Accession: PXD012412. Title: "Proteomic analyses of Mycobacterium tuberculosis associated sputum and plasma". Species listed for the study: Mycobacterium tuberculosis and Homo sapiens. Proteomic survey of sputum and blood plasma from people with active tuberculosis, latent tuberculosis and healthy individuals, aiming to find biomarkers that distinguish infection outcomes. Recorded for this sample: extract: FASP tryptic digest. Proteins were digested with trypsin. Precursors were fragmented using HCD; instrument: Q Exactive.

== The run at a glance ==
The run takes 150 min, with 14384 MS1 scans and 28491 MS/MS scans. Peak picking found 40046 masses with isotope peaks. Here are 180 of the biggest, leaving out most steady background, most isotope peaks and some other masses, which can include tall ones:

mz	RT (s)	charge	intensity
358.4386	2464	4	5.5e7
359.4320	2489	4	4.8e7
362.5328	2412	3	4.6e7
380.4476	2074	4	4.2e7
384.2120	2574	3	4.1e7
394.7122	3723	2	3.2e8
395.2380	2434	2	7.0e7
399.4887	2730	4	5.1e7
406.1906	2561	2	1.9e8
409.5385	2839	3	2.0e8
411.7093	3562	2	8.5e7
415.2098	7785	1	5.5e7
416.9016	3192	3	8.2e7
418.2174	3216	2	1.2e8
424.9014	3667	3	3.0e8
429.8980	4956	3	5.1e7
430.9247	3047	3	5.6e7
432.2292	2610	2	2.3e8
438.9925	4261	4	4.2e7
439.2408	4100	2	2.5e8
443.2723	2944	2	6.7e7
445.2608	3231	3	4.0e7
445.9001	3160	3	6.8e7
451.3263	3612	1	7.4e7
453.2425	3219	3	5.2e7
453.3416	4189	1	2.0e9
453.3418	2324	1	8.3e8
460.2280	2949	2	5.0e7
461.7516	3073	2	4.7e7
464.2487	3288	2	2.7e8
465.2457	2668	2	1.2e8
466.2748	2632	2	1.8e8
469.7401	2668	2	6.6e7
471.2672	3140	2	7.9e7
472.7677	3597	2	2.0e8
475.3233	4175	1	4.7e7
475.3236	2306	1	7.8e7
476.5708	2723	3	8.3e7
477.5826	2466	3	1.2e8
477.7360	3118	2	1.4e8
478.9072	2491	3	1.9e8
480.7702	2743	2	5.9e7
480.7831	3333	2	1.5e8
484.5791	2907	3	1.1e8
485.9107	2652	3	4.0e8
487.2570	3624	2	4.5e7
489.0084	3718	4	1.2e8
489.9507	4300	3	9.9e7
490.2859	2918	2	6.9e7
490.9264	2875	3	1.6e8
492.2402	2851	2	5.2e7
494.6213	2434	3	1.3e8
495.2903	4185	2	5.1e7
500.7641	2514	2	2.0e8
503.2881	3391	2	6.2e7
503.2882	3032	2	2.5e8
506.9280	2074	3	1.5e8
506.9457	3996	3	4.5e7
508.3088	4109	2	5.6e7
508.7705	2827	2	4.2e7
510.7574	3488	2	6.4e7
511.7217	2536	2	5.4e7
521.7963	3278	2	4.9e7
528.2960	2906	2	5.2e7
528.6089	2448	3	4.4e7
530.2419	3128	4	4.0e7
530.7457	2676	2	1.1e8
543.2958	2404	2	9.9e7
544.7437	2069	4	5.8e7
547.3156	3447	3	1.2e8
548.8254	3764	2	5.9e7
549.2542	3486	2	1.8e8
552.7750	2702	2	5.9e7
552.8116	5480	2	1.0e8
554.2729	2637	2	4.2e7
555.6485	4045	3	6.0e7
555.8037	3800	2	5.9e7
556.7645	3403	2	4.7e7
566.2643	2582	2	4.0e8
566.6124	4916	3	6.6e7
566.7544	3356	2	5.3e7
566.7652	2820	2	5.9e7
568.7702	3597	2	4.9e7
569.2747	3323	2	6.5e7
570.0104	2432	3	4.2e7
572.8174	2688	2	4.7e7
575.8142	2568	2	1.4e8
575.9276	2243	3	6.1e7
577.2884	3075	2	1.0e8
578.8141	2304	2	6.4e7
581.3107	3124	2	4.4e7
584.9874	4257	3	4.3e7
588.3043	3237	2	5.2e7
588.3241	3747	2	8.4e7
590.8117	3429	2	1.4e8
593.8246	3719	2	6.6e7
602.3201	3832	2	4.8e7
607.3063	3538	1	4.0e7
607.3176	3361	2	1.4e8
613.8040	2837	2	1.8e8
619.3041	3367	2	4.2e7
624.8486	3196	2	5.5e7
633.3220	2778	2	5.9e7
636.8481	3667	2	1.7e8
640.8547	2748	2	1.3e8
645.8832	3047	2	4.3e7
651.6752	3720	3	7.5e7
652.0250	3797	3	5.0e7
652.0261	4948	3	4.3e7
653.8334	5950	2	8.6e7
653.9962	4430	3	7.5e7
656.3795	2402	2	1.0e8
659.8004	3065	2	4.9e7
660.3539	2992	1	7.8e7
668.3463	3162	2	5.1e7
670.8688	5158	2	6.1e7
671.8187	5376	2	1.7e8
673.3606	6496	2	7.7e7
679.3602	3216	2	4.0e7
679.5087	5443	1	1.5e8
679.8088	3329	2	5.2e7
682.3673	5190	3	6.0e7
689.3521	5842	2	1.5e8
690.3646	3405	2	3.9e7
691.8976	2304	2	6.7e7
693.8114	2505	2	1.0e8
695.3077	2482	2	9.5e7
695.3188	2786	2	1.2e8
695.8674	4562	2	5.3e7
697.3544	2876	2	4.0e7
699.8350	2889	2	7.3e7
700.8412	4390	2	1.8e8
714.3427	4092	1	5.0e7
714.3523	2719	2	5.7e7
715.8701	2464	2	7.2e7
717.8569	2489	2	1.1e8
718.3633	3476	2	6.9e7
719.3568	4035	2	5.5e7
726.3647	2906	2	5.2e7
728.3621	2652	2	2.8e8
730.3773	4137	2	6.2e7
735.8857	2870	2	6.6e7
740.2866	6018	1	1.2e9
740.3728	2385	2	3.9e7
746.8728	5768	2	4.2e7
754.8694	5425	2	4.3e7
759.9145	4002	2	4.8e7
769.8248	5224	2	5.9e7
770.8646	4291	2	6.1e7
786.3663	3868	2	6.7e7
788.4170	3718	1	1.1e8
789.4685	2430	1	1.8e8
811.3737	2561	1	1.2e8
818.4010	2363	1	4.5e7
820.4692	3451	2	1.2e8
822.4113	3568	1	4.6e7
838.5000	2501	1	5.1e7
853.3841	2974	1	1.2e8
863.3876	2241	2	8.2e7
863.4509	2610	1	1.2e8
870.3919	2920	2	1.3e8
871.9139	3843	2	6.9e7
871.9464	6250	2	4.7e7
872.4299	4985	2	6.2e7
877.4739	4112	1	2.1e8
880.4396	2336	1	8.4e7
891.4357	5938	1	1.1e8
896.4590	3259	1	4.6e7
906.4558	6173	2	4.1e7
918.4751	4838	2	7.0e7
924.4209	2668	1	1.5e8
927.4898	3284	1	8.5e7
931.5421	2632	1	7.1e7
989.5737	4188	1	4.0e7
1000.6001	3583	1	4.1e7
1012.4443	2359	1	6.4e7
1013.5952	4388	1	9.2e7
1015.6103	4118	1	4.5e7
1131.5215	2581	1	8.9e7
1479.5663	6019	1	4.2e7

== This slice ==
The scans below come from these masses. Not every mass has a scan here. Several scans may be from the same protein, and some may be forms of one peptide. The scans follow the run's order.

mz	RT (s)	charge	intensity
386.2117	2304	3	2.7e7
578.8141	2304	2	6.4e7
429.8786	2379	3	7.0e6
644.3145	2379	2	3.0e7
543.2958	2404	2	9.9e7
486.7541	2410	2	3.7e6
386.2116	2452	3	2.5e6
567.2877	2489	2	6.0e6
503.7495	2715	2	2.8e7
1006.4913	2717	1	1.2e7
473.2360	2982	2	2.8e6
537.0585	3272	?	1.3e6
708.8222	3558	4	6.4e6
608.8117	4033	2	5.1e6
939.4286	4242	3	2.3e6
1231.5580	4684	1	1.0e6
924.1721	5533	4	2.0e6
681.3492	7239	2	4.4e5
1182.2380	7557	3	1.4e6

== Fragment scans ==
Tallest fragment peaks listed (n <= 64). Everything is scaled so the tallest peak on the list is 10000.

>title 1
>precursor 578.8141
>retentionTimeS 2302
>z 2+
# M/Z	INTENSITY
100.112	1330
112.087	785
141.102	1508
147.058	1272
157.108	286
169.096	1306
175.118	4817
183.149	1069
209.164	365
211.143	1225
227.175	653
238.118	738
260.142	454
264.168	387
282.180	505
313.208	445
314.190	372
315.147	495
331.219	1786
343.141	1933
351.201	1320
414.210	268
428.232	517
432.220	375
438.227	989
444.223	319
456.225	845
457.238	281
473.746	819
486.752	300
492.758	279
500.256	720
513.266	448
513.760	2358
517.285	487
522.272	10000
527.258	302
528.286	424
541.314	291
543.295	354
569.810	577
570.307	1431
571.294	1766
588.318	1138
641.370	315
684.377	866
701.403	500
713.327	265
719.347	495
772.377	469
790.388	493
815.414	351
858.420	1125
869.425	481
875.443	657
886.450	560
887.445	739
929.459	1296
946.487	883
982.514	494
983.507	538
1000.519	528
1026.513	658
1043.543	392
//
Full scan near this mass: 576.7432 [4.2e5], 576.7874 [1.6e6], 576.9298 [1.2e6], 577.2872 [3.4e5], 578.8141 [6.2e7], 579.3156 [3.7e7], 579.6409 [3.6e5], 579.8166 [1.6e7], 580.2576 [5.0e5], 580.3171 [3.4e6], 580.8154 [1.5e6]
Identified fragments: 175.118 is y1 | 331.219 is y2 | 517.285 is y4 | 588.318 is y5 | 701.403 is y6 | 351.201 is y6²⁺ | 875.443 is y7 | 438.227 is y7²⁺ | 946.487 is y8 | 473.746 is y8²⁺ | 1043.543 is y9 | 522.272 is y9²⁺ | 211.143 is b2 | 282.180 is b3 | 456.225 is b4 | 982.514 is b9 | 157.108 is y1-H2O | 313.208 is y2-H2O | 314.190 is y2-NH3 | 500.256 is y4-NH3 | 571.294 is y5-NH3 | 684.377 is y6-NH3 | 858.420 is y7-NH3 | 929.459 is y8-NH3 | 1026.513 is y9-NH3 | 513.266 is y9-H2O²⁺ | 513.760 is y9-NH3²⁺ | 264.168 is b3-H2O | 183.149 is a2 | 428.232 is a4 | 569.810 is precursor-H2O²⁺ | 570.307 is precursor-NH3²⁺ | 141.102 is int(PA-CO) | 169.096 is int(PA) | 343.141 is int(PAC(+71.04)) | 414.210 is int(AGER) | 527.258 is int(PAC(+71.04)IA) | 112.087 is R-NH3 immonium
What it could be: {"IPAC(+71.04)IAGERR": "90%"}
Protein: Neutrophil defensin 3 (DEFA3, P59666) (or a close relative)

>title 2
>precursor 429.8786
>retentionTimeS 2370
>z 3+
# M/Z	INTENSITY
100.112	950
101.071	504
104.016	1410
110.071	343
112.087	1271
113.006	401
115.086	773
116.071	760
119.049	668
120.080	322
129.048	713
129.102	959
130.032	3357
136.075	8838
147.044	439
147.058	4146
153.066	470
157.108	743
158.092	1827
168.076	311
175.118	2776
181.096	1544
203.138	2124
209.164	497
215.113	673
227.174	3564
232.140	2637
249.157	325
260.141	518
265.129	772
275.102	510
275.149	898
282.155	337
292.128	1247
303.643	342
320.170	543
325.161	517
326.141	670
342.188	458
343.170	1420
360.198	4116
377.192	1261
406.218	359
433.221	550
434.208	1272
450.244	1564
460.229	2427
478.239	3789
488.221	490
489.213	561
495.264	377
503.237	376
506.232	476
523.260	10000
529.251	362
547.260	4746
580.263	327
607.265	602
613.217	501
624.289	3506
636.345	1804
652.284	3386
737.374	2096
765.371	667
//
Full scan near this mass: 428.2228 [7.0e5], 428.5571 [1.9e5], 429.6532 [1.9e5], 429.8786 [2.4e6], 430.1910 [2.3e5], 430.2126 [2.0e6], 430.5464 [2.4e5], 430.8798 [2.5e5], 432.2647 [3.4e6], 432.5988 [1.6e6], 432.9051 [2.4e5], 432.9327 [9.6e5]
Identified fragments: 175.118 is y1 | 232.140 is y2 | 360.198 is y3 | 523.260 is y4 | 636.345 is y5 | 320.170 is b2 | 377.192 is b3 | 478.239 is b4 | 652.284 is b5 | 765.371 is b6 | 157.108 is y1-H2O | 158.092 is y1-NH3 | 215.113 is y2-NH3 | 342.188 is y3-H2O | 343.170 is y3-NH3 | 506.232 is y4-NH3 | 460.229 is b4-H2O | 450.244 is a4 | 624.289 is a5 | 737.374 is a6 | 292.128 is int(YQ) | 101.071 is Q immonium | 112.087 is R-NH3 immonium | 136.075 is Y immonium
What it could be: {"RYGTC(+71.04)IYQGR": "90%"}
Protein: Neutrophil defensin 3 (DEFA3, P59666) (or a close relative)

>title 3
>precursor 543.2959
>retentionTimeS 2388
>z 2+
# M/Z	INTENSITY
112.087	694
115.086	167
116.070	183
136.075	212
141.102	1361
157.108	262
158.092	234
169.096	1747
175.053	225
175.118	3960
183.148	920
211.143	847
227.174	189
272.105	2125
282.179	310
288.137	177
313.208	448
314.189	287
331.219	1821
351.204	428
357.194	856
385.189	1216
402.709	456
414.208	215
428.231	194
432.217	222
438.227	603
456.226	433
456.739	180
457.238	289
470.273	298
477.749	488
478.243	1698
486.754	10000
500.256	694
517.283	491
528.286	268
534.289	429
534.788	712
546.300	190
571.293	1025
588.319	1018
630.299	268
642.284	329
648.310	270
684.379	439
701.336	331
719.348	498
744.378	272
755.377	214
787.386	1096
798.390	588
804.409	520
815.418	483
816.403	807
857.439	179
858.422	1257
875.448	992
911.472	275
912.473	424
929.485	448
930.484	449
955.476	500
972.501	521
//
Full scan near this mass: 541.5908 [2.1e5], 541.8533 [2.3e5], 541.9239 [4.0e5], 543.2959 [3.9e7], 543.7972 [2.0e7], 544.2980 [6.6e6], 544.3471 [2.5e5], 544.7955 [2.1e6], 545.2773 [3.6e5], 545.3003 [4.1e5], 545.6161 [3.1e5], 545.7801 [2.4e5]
Relative to scan 1, this peptide measures about 71.04 Da lighter. The peaks in common include that scan's b2, b3, y1, y2, y4, y5 and y6²⁺. Shifted by that mass, divided by the ion's charge: scan 1's b4 to 385.189, b9 to 911.472, y7 to 804.409, y7²⁺ to 402.709, y8 to 875.448.
Identified fragments: 175.118 is y1 | 331.219 is y2 | 517.283 is y4 | 588.319 is y5 | 351.204 is y6²⁺ | 804.409 is y7 | 402.709 is y7²⁺ | 875.448 is y8 | 438.227 is y8²⁺ | 972.501 is y9 | 486.754 is y9²⁺ | 211.143 is b2 | 282.179 is b3 | 385.189 is b4 | 755.377 is b8 | 911.472 is b9 | 157.108 is y1-H2O | 158.092 is y1-NH3 | 313.208 is y2-H2O | 314.189 is y2-NH3 | 500.256 is y4-NH3 | 571.293 is y5-NH3 | 684.379 is y6-NH3 | 787.386 is y7-NH3 | 857.439 is y8-H2O | 858.422 is y8-NH3 | 955.476 is y9-NH3 | 477.749 is y9-H2O²⁺ | 478.243 is y9-NH3²⁺ | 183.148 is a2 | 357.194 is a4 | 534.289 is precursor-H2O²⁺ | 534.788 is precursor-NH3²⁺ | 141.102 is int(PA-CO) | 169.096 is int(PA) | 175.053 is int(AC) | 272.105 is int(PAC) | 288.137 is int(ACI) | 414.208 is int(AGER) | 456.226 is int(PACIA) | 112.087 is R-NH3 immonium
What it could be: {"IPACIAGERR": "99%"}
Protein: Neutrophil defensin 3 (DEFA3, P59666) (or a close relative)

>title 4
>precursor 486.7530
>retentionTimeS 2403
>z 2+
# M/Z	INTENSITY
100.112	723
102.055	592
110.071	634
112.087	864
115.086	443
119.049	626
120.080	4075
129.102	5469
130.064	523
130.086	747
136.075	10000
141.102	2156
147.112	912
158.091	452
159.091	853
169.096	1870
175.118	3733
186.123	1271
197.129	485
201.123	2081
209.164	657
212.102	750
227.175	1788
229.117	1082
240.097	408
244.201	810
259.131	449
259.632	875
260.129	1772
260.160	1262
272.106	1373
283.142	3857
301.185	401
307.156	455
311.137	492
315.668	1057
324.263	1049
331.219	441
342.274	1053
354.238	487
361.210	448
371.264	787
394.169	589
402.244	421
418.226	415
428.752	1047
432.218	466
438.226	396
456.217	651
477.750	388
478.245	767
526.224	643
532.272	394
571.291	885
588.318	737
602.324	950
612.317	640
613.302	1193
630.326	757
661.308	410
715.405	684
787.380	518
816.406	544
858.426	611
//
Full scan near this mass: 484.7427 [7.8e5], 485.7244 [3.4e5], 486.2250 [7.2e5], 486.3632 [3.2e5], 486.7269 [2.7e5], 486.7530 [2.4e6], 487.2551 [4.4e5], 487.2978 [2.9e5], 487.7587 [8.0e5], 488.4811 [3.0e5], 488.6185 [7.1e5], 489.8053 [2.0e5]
Relative to scan 3, this peptide measures about 113.09 Da lighter. The peaks in common include scan 3's y1, y2, y5 and y8²⁺. Moved by the same mass: that scan's b3 to 169.096 (b2 here), b4 to 272.106 (b3 here).
Identified fragments: 175.118 is y1 | 331.219 is y2 | 588.318 is y5 | 438.226 is y8²⁺ | 169.096 is b2 | 272.106 is b3 | 158.091 is y1-NH3 | 571.291 is y5-NH3 | 787.380 is y7-NH3 | 858.426 is y8-NH3 | 141.102 is a2 | 477.750 is precursor-H2O²⁺ | 478.245 is precursor-NH3²⁺ | 102.055 is E immonium | 112.087 is R-NH3 immonium
What it could be: {"PACIAGERR": "99%"}
Protein: Neutrophil defensin 3 (DEFA3, P59666) (or a close relative)

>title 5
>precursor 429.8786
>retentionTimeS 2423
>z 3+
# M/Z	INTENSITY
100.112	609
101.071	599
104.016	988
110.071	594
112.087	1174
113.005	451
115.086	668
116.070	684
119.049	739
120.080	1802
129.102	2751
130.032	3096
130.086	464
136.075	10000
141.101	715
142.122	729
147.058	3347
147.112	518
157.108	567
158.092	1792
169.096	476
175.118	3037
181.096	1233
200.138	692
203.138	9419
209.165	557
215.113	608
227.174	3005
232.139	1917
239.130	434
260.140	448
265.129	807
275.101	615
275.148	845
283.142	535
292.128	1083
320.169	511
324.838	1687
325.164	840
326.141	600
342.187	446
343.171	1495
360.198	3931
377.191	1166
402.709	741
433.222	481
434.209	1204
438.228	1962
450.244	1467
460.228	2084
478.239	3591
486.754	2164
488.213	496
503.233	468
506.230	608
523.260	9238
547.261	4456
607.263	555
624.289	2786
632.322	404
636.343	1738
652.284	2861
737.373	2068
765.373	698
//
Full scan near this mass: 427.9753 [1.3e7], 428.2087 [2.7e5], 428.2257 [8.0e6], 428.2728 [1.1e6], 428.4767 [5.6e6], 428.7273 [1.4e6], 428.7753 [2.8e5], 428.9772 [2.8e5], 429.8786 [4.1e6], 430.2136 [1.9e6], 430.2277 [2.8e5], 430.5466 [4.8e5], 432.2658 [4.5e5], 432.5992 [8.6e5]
Same precursor as scan 2. Recurring here: that scan's b4, b5, b6, y1, y2, y3, y4 and y5.
Identified fragments: 175.118 is y1 | 232.139 is y2 | 360.198 is y3 | 523.260 is y4 | 636.343 is y5 | 320.169 is b2 | 377.191 is b3 | 478.239 is b4 | 652.284 is b5 | 765.373 is b6 | 157.108 is y1-H2O | 158.092 is y1-NH3 | 215.113 is y2-NH3 | 342.187 is y3-H2O | 343.171 is y3-NH3 | 506.230 is y4-NH3 | 460.228 is b4-H2O | 450.244 is a4 | 624.289 is a5 | 737.373 is a6 | 292.128 is int(YQ) | 101.071 is Q immonium | 112.087 is R-NH3 immonium | 136.075 is Y immonium
What it could be: {"RYGTC(+71.04)IYQGR": "90%"}
Protein: Neutrophil defensin 3 (DEFA3, P59666) (or a close relative)

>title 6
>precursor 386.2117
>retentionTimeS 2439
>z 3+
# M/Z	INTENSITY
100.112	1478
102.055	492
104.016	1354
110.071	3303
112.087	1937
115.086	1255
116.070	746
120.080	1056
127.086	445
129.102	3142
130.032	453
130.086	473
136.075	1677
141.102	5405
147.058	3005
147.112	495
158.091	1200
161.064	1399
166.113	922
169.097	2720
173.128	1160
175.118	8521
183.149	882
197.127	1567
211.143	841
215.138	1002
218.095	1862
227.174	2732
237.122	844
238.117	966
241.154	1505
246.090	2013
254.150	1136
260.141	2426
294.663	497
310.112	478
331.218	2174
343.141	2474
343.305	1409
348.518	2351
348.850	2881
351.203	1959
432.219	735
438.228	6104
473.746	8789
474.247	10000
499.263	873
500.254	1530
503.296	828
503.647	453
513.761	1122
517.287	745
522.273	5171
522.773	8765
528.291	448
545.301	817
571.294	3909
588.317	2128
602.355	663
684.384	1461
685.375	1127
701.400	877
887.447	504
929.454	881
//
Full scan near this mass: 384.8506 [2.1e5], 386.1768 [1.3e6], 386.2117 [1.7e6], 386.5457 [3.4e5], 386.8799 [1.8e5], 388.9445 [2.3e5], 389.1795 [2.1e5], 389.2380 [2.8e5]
The same neutral mass as scan 1, in a different charge state, but 2 min later. The peaks in common include scan 1's y2, y4, y5, y6, y6²⁺, y7²⁺, y8²⁺ and y9²⁺.
Identified fragments: 175.118 is y1 | 331.218 is y2 | 166.113 is y2²⁺ | 517.287 is y4 | 588.317 is y5 | 294.663 is y5²⁺ | 701.400 is y6 | 351.203 is y6²⁺ | 438.228 is y7²⁺ | 473.746 is y8²⁺ | 522.273 is y9²⁺ | 348.518 is y9³⁺ | 211.143 is b2 | 158.091 is y1-NH3 | 500.254 is y4-NH3 | 571.294 is y5-NH3 | 929.454 is y8-NH3 | 513.761 is y9-NH3²⁺ | 183.149 is a2 | 343.141 is int(PAC(+71.04)) | 102.055 is E immonium | 112.087 is R-NH3 immonium | 348.850 is y9³⁺ iso1 | 474.247 is y8²⁺ iso1
What it could be: {"IPAC(+71.04)IAGERR": "90%"}
Protein: Neutrophil defensin 3 (DEFA3, P59666) (or a close relative)

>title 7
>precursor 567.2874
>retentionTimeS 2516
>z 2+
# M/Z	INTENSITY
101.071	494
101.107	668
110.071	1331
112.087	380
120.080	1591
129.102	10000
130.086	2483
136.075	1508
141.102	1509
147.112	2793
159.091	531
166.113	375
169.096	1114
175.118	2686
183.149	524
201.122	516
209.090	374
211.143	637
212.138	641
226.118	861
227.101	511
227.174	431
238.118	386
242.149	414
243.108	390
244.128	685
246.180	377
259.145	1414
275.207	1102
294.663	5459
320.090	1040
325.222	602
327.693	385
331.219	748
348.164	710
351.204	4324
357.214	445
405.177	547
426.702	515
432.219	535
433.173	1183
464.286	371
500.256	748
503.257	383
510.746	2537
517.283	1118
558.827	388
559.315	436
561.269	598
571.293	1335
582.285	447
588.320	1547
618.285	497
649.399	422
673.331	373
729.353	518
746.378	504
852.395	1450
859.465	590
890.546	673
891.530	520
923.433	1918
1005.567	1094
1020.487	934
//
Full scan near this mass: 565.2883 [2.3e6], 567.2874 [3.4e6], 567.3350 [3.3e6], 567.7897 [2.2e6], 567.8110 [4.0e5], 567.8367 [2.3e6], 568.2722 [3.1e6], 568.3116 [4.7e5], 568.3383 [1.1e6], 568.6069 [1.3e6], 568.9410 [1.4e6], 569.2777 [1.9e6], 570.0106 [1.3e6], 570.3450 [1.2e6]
Relative to scan 3, this peptide measures about 47.98 Da heavier. Recurring here: scan 3's b2, y1, y2, y4, y5 and y6²⁺. Moved by the same mass, divided by the ion's charge: scan 3's b4 to 433.173, y7 to 852.395, y7²⁺ to 426.702, y8 to 923.433, y9 to 1020.487.
Identified fragments: 175.118 is y1 | 331.219 is y2 | 517.283 is y4 | 588.320 is y5 | 294.663 is y5²⁺ | 351.204 is y6²⁺ | 852.395 is y7 | 426.702 is y7²⁺ | 923.433 is y8 | 1020.487 is y9 | 510.746 is y9²⁺ | 211.143 is b2 | 433.173 is b4 | 500.256 is y4-NH3 | 571.293 is y5-NH3 | 183.149 is a2 | 405.177 is a4 | 242.149 is int(IAG) | 320.090 is int(PAC(+47.98)) | 112.087 is R-NH3 immonium
What it could be: {"IPAC(+47.98)IAGERR": "90%"}
Protein: Neutrophil defensin 3 (DEFA3, P59666) (or a close relative)

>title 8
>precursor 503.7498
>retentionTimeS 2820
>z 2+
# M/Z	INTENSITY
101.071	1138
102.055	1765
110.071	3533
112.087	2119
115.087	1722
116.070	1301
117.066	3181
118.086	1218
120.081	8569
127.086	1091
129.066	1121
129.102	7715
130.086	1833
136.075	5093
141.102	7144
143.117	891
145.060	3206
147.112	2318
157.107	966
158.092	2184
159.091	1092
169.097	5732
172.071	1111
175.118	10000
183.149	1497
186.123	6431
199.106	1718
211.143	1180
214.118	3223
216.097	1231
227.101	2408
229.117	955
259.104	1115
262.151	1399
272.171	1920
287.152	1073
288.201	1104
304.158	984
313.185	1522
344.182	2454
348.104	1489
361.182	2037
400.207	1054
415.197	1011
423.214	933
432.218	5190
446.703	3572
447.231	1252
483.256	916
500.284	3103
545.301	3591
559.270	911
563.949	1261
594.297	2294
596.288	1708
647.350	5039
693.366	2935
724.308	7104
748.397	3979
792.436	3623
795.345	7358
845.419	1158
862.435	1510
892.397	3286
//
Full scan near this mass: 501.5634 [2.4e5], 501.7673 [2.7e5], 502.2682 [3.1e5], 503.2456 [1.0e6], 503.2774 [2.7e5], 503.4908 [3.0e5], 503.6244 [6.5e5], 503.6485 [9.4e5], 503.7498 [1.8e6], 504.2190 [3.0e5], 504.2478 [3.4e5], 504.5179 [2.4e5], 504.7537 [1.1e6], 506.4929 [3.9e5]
Identified fragments: 175.118 is y1 | 304.158 is y2 | 361.182 is y3 | 432.218 is y4 | 545.301 is y5 | 862.435 is y8 | 145.060 is b2 | 157.107 is y1-H2O | 158.092 is y1-NH3 | 415.197 is y4-NH3 | 845.419 is y8-NH3 | 423.214 is y8-NH3²⁺ | 117.066 is a2 | 102.055 is E immonium | 112.087 is R-NH3 immonium
What it could be: {"SGM(+15.99)LGLAGER": "98%"}
Protein: Acetate kinase (ackA, P9WQH1, Mycobacterium tuberculosis)

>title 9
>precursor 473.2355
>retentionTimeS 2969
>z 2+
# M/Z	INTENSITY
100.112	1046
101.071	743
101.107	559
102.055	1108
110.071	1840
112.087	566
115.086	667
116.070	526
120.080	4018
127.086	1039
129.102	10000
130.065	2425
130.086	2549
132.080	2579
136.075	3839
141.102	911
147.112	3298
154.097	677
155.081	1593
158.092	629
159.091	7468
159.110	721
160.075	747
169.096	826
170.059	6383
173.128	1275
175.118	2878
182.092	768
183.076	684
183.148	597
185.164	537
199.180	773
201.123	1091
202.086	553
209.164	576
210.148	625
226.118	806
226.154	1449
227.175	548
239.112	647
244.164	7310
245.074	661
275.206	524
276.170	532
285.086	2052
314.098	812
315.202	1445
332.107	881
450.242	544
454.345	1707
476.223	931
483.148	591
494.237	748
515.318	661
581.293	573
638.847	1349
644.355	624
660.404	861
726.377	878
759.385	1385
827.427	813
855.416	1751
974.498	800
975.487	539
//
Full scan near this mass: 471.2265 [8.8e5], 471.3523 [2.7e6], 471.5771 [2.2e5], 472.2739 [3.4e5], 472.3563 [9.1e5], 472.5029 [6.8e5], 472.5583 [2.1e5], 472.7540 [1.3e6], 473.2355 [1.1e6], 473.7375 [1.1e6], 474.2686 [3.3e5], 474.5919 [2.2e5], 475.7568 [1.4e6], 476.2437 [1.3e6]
Identified fragments: 147.112 is y1 | 244.164 is y2 | 315.202 is y3 | 515.318 is y5 | 644.355 is y6 | 759.385 is y7 | 129.102 is y1-H2O | 130.086 is y1-NH3 | 226.154 is y2-H2O | 314.098 is int(DES-H2O) | 332.107 is int(DES) | 101.107 is K immonium | 102.055 is E immonium | 159.091 is W immonium
What it could be: {"WDESLAPK": "99%"}
Protein: Neutrophil defensin 3 (DEFA3, P59666) (or a close relative)

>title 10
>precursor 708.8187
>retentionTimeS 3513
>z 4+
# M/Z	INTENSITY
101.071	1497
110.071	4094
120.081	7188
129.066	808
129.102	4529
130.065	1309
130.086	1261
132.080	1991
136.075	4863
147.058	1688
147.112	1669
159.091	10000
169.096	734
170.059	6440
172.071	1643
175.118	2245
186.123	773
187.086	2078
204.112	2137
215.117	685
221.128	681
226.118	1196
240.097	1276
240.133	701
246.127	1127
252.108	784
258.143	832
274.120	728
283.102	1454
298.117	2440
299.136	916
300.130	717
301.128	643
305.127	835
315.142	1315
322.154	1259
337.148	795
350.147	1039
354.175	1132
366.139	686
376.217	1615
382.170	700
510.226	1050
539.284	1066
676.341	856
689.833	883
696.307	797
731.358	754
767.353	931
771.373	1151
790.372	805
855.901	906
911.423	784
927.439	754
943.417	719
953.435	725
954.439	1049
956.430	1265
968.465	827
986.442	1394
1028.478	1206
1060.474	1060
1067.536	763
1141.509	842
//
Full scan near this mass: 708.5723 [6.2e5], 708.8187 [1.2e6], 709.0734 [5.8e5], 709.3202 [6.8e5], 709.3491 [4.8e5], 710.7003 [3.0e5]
Identified fragments: 147.112 is y1 | 376.217 is y3 | 539.284 is y4 | 676.341 is y5 | 226.118 is y5³⁺ | 790.372 is y6 | 927.439 is y7 | 855.901 is y14²⁺ | 986.442 is y16²⁺ | 315.142 is b2 | 129.102 is y1-H2O | 130.086 is y1-NH3 | 258.143 is y2-NH3 | 954.439 is y16-CH4SO²⁺ | 298.117 is b2-NH3 | 696.307 is b6-H2O | 172.071 is int(GN) | 252.108 is int(HN) | 301.128 is int(HY) | 101.071 is Q immonium | 110.071 is H immonium | 120.081 is F immonium | 136.075 is Y immonium | 159.091 is W immonium
What it could be: {"WQEGNVFSC(+71.04)SVM(+15.99)HEALHNHYTQK": "40%", "something else": "60%"}
Protein: Immunoglobulin heavy constant gamma 4 (IGHG4, P01861), if the peptide is right

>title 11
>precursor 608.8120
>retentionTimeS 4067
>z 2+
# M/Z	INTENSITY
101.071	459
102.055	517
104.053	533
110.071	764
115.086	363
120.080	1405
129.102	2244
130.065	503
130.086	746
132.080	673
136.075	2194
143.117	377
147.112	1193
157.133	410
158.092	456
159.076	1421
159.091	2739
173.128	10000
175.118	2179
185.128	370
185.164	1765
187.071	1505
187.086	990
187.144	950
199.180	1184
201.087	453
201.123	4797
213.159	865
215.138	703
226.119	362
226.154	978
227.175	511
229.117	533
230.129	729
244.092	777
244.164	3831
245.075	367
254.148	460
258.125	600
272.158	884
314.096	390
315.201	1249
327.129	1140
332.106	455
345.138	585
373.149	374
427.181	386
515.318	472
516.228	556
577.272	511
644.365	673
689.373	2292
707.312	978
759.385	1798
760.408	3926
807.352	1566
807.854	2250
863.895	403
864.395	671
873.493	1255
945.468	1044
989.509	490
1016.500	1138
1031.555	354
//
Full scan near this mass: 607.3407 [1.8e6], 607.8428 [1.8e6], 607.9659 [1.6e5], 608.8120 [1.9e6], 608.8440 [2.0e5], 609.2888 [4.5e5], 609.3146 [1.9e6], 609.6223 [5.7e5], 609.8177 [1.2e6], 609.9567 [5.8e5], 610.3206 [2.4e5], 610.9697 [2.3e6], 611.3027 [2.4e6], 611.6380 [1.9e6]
Compared with scan 9, the neutral mass is about 271.15 Da heavier. The peaks in common include that scan's y1, y2, y3, y5, y6 and y7.
Identified fragments: 147.112 is y1 | 244.164 is y2 | 315.201 is y3 | 515.318 is y5 | 644.365 is y6 | 759.385 is y7 | 945.468 is y8 | 1016.500 is y9 | 201.123 is b2 | 272.158 is b3 | 129.102 is y1-H2O | 130.086 is y1-NH3 | 226.154 is y2-H2O | 254.148 is b3-H2O | 173.128 is a2 | 314.096 is int(DES-H2O) | 332.106 is int(DES) | 373.149 is int(AWD) | 102.055 is E immonium | 159.091 is W immonium
What it could be: {"SLAWDESLAPK": "99%"}
Protein: Neutrophil defensin 3 (DEFA3, P59666) (or a close relative)

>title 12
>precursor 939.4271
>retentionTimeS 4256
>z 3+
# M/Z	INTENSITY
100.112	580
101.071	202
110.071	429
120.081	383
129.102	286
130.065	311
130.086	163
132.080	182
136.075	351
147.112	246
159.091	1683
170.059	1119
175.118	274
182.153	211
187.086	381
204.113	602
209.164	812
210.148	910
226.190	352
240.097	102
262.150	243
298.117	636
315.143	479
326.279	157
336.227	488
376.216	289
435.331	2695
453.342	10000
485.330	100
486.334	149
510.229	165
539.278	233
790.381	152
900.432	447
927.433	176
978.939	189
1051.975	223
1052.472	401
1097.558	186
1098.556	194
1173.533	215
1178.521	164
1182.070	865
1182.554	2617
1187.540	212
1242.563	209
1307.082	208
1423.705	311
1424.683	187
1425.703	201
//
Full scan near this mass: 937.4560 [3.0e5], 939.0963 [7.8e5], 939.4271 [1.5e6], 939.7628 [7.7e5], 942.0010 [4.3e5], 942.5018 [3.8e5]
Identified fragments: 147.112 is y1 | 376.216 is y3 | 539.278 is y4 | 790.381 is y6 | 927.433 is y7 | 1051.975 is y17²⁺ | 315.143 is b2 | 129.102 is y1-H2O | 130.086 is y1-NH3 | 1178.521 is y20-NH3²⁺ | 1242.563 is y21-H2O²⁺ | 1307.082 is y22-NH3²⁺ | 298.117 is b2-NH3 | 101.071 is Q immonium | 110.071 is H immonium | 120.081 is F immonium | 136.075 is Y immonium | 159.091 is W immonium | 1052.472 is y17²⁺ iso1
What it could be: {"WQEGNVFSC(+71.04)SVMHEALHNHYTQK": "30%", "something else": "70%"}
Protein: Immunoglobulin heavy constant gamma 4 (IGHG4, P01861), if the peptide is right

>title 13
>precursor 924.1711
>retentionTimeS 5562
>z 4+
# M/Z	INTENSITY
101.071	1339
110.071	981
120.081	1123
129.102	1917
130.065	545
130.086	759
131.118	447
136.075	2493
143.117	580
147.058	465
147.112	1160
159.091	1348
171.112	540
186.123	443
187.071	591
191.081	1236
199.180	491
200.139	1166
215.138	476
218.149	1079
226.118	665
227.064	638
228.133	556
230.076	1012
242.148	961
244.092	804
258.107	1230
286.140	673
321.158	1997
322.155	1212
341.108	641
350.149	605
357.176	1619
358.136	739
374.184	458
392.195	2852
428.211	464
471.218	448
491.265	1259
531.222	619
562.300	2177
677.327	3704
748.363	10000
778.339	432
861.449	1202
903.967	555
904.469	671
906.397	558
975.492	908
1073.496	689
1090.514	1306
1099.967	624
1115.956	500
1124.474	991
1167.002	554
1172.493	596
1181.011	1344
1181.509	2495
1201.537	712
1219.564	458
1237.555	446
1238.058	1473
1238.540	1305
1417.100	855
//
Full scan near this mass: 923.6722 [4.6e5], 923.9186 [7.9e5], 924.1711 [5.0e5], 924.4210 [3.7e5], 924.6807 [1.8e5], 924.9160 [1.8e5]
Identified fragments: none made
What it could be: unidentified

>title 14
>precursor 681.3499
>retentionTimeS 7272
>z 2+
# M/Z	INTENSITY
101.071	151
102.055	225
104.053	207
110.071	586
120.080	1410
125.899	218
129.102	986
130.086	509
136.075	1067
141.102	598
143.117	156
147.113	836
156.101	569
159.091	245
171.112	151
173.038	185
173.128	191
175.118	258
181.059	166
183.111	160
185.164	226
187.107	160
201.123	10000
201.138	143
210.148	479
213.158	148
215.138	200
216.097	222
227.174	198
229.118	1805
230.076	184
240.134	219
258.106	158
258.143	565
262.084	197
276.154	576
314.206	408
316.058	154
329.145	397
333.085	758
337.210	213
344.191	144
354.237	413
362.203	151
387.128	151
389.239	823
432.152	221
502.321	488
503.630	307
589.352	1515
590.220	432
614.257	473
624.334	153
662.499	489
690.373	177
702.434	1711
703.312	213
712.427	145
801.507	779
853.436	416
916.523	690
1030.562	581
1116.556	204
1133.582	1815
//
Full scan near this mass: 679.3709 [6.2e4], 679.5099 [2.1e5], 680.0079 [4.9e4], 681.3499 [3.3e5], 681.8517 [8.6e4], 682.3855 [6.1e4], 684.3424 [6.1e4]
Identified fragments: 147.113 is y1 | 276.154 is y2 | 389.239 is y3 | 502.321 is y4 | 589.352 is y5 | 702.434 is y6 | 801.507 is y7 | 916.523 is y8 | 1030.562 is y9 | 1133.582 is y10 | 229.118 is b2 | 129.102 is y1-H2O | 130.086 is y1-NH3 | 258.143 is y2-H2O | 1116.556 is y10-NH3 | 201.123 is a2 | 185.164 is int(VL-CO) | 213.158 is int(VL) | 227.174 is int(LL) | 230.076 is int(ND) | 314.206 is int(LSL) | 329.145 is int(NDV) | 333.085 is int(CND) | 432.152 is int(CNDV) | 102.055 is E immonium
What it could be: {"DICNDVLSLLEK": "99%"}
Protein: 14-3-3 protein zeta/delta (YWHAZ, P63104)

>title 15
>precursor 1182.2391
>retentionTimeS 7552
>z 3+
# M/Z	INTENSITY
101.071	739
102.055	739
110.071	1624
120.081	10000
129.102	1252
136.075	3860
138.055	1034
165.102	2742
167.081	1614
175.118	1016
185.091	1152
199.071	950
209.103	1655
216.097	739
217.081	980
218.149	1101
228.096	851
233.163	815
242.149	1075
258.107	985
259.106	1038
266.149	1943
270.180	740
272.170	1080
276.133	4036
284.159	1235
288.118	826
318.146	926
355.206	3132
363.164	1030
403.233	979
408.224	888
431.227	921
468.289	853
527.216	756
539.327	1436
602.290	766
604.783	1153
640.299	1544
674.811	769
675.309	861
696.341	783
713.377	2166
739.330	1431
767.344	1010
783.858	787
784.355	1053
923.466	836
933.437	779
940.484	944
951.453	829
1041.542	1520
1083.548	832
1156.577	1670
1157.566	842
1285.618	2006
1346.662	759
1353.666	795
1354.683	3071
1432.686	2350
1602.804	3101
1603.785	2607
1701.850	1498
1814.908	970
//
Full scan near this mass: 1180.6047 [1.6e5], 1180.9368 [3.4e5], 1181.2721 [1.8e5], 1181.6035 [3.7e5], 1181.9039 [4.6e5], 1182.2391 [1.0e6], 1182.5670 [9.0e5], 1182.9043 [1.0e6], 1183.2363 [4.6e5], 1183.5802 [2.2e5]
Identified fragments: 218.149 is y2 | 355.206 is y3 | 468.289 is y4 | 539.327 is y5 | 276.133 is b2 | 363.164 is b3 | 767.344 is b7 | 951.453 is b9 | 129.102 is y1-H2O | 259.106 is b2-NH3 | 602.290 is b6-H2O | 933.437 is b9-H2O | 923.466 is a9 | 270.180 is int(LVG) | 318.146 is int(AVM(+15.99)) | 431.227 is int(VM(+15.99)AL) | 101.071 is Q immonium | 102.055 is E immonium | 110.071 is H immonium | 120.081 is F immonium | 136.075 is Y immonium
What it could be: {"FQSSAVM(+15.99)ALQEAREAYLVGLFEDTN(+0.98)LCAIHAK picked at isotope +2": "60%", "FQSSAVM(+15.99)ALQEAREAYLVGLFEDTNLCAIHAK picked at isotope +3": "20%", "FQSSAVM(+15.99)ALQ(+0.98)EAREAYLVGLFEDTNLCAIHAK picked at isotope +2": "10%"}
Protein: Histone H3-7 (H3-7, Q5TEC6)

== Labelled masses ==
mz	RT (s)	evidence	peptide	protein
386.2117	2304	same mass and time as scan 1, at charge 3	IPAC(+71.04)IAGERR	DEFA3 (or a close relative)
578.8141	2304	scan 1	IPAC(+71.04)IAGERR	DEFA3 (or a close relative)
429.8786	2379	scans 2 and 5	RYGTC(+71.04)IYQGR	DEFA3 (or a close relative)
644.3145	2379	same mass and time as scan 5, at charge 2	RYGTC(+71.04)IYQGR	DEFA3 (or a close relative)
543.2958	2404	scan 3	IPACIAGERR	DEFA3 (or a close relative)
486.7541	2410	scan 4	PACIAGERR	DEFA3 (or a close relative)
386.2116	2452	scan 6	IPAC(+71.04)IAGERR	DEFA3 (or a close relative)
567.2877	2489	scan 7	IPAC(+47.98)IAGERR	DEFA3 (or a close relative)
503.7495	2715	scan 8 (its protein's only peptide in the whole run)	SGM(+15.99)LGLAGER	ackA (rests on one peptide)
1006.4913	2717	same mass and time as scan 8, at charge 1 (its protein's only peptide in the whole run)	SGM(+15.99)LGLAGER	ackA (rests on one peptide)
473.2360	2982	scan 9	WDESLAPK	DEFA3 (or a close relative)
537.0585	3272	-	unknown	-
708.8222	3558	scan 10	WQEGNVFSC(+71.04)SVM(+15.99)HEALHNHYTQK (only a guess)	IGHG4, if the peptide is right
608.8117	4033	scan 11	SLAWDESLAPK	DEFA3 (or a close relative)
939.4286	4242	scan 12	WQEGNVFSC(+71.04)SVMHEALHNHYTQK (only a guess)	IGHG4, if the peptide is right
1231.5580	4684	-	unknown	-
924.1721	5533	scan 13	unknown	-
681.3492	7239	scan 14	DICNDVLSLLEK	YWHAZ
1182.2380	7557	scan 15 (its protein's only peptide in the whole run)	FQSSAVM(+15.99)ALQEAREAYLVGLFEDTN(+0.98)LCAIHAK picked at isotope +2 (uncertain)	H3-7 (rests on one peptide)

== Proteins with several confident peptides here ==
- Scans 1, 2, 3, 4, 5, 6, 7, 9 and 11: 5 peptides of Neutrophil defensin 3 (DEFA3, P59666). These scans cover residues 46-56 and 70-88 of its 94 residues. Each could also come from a close relative.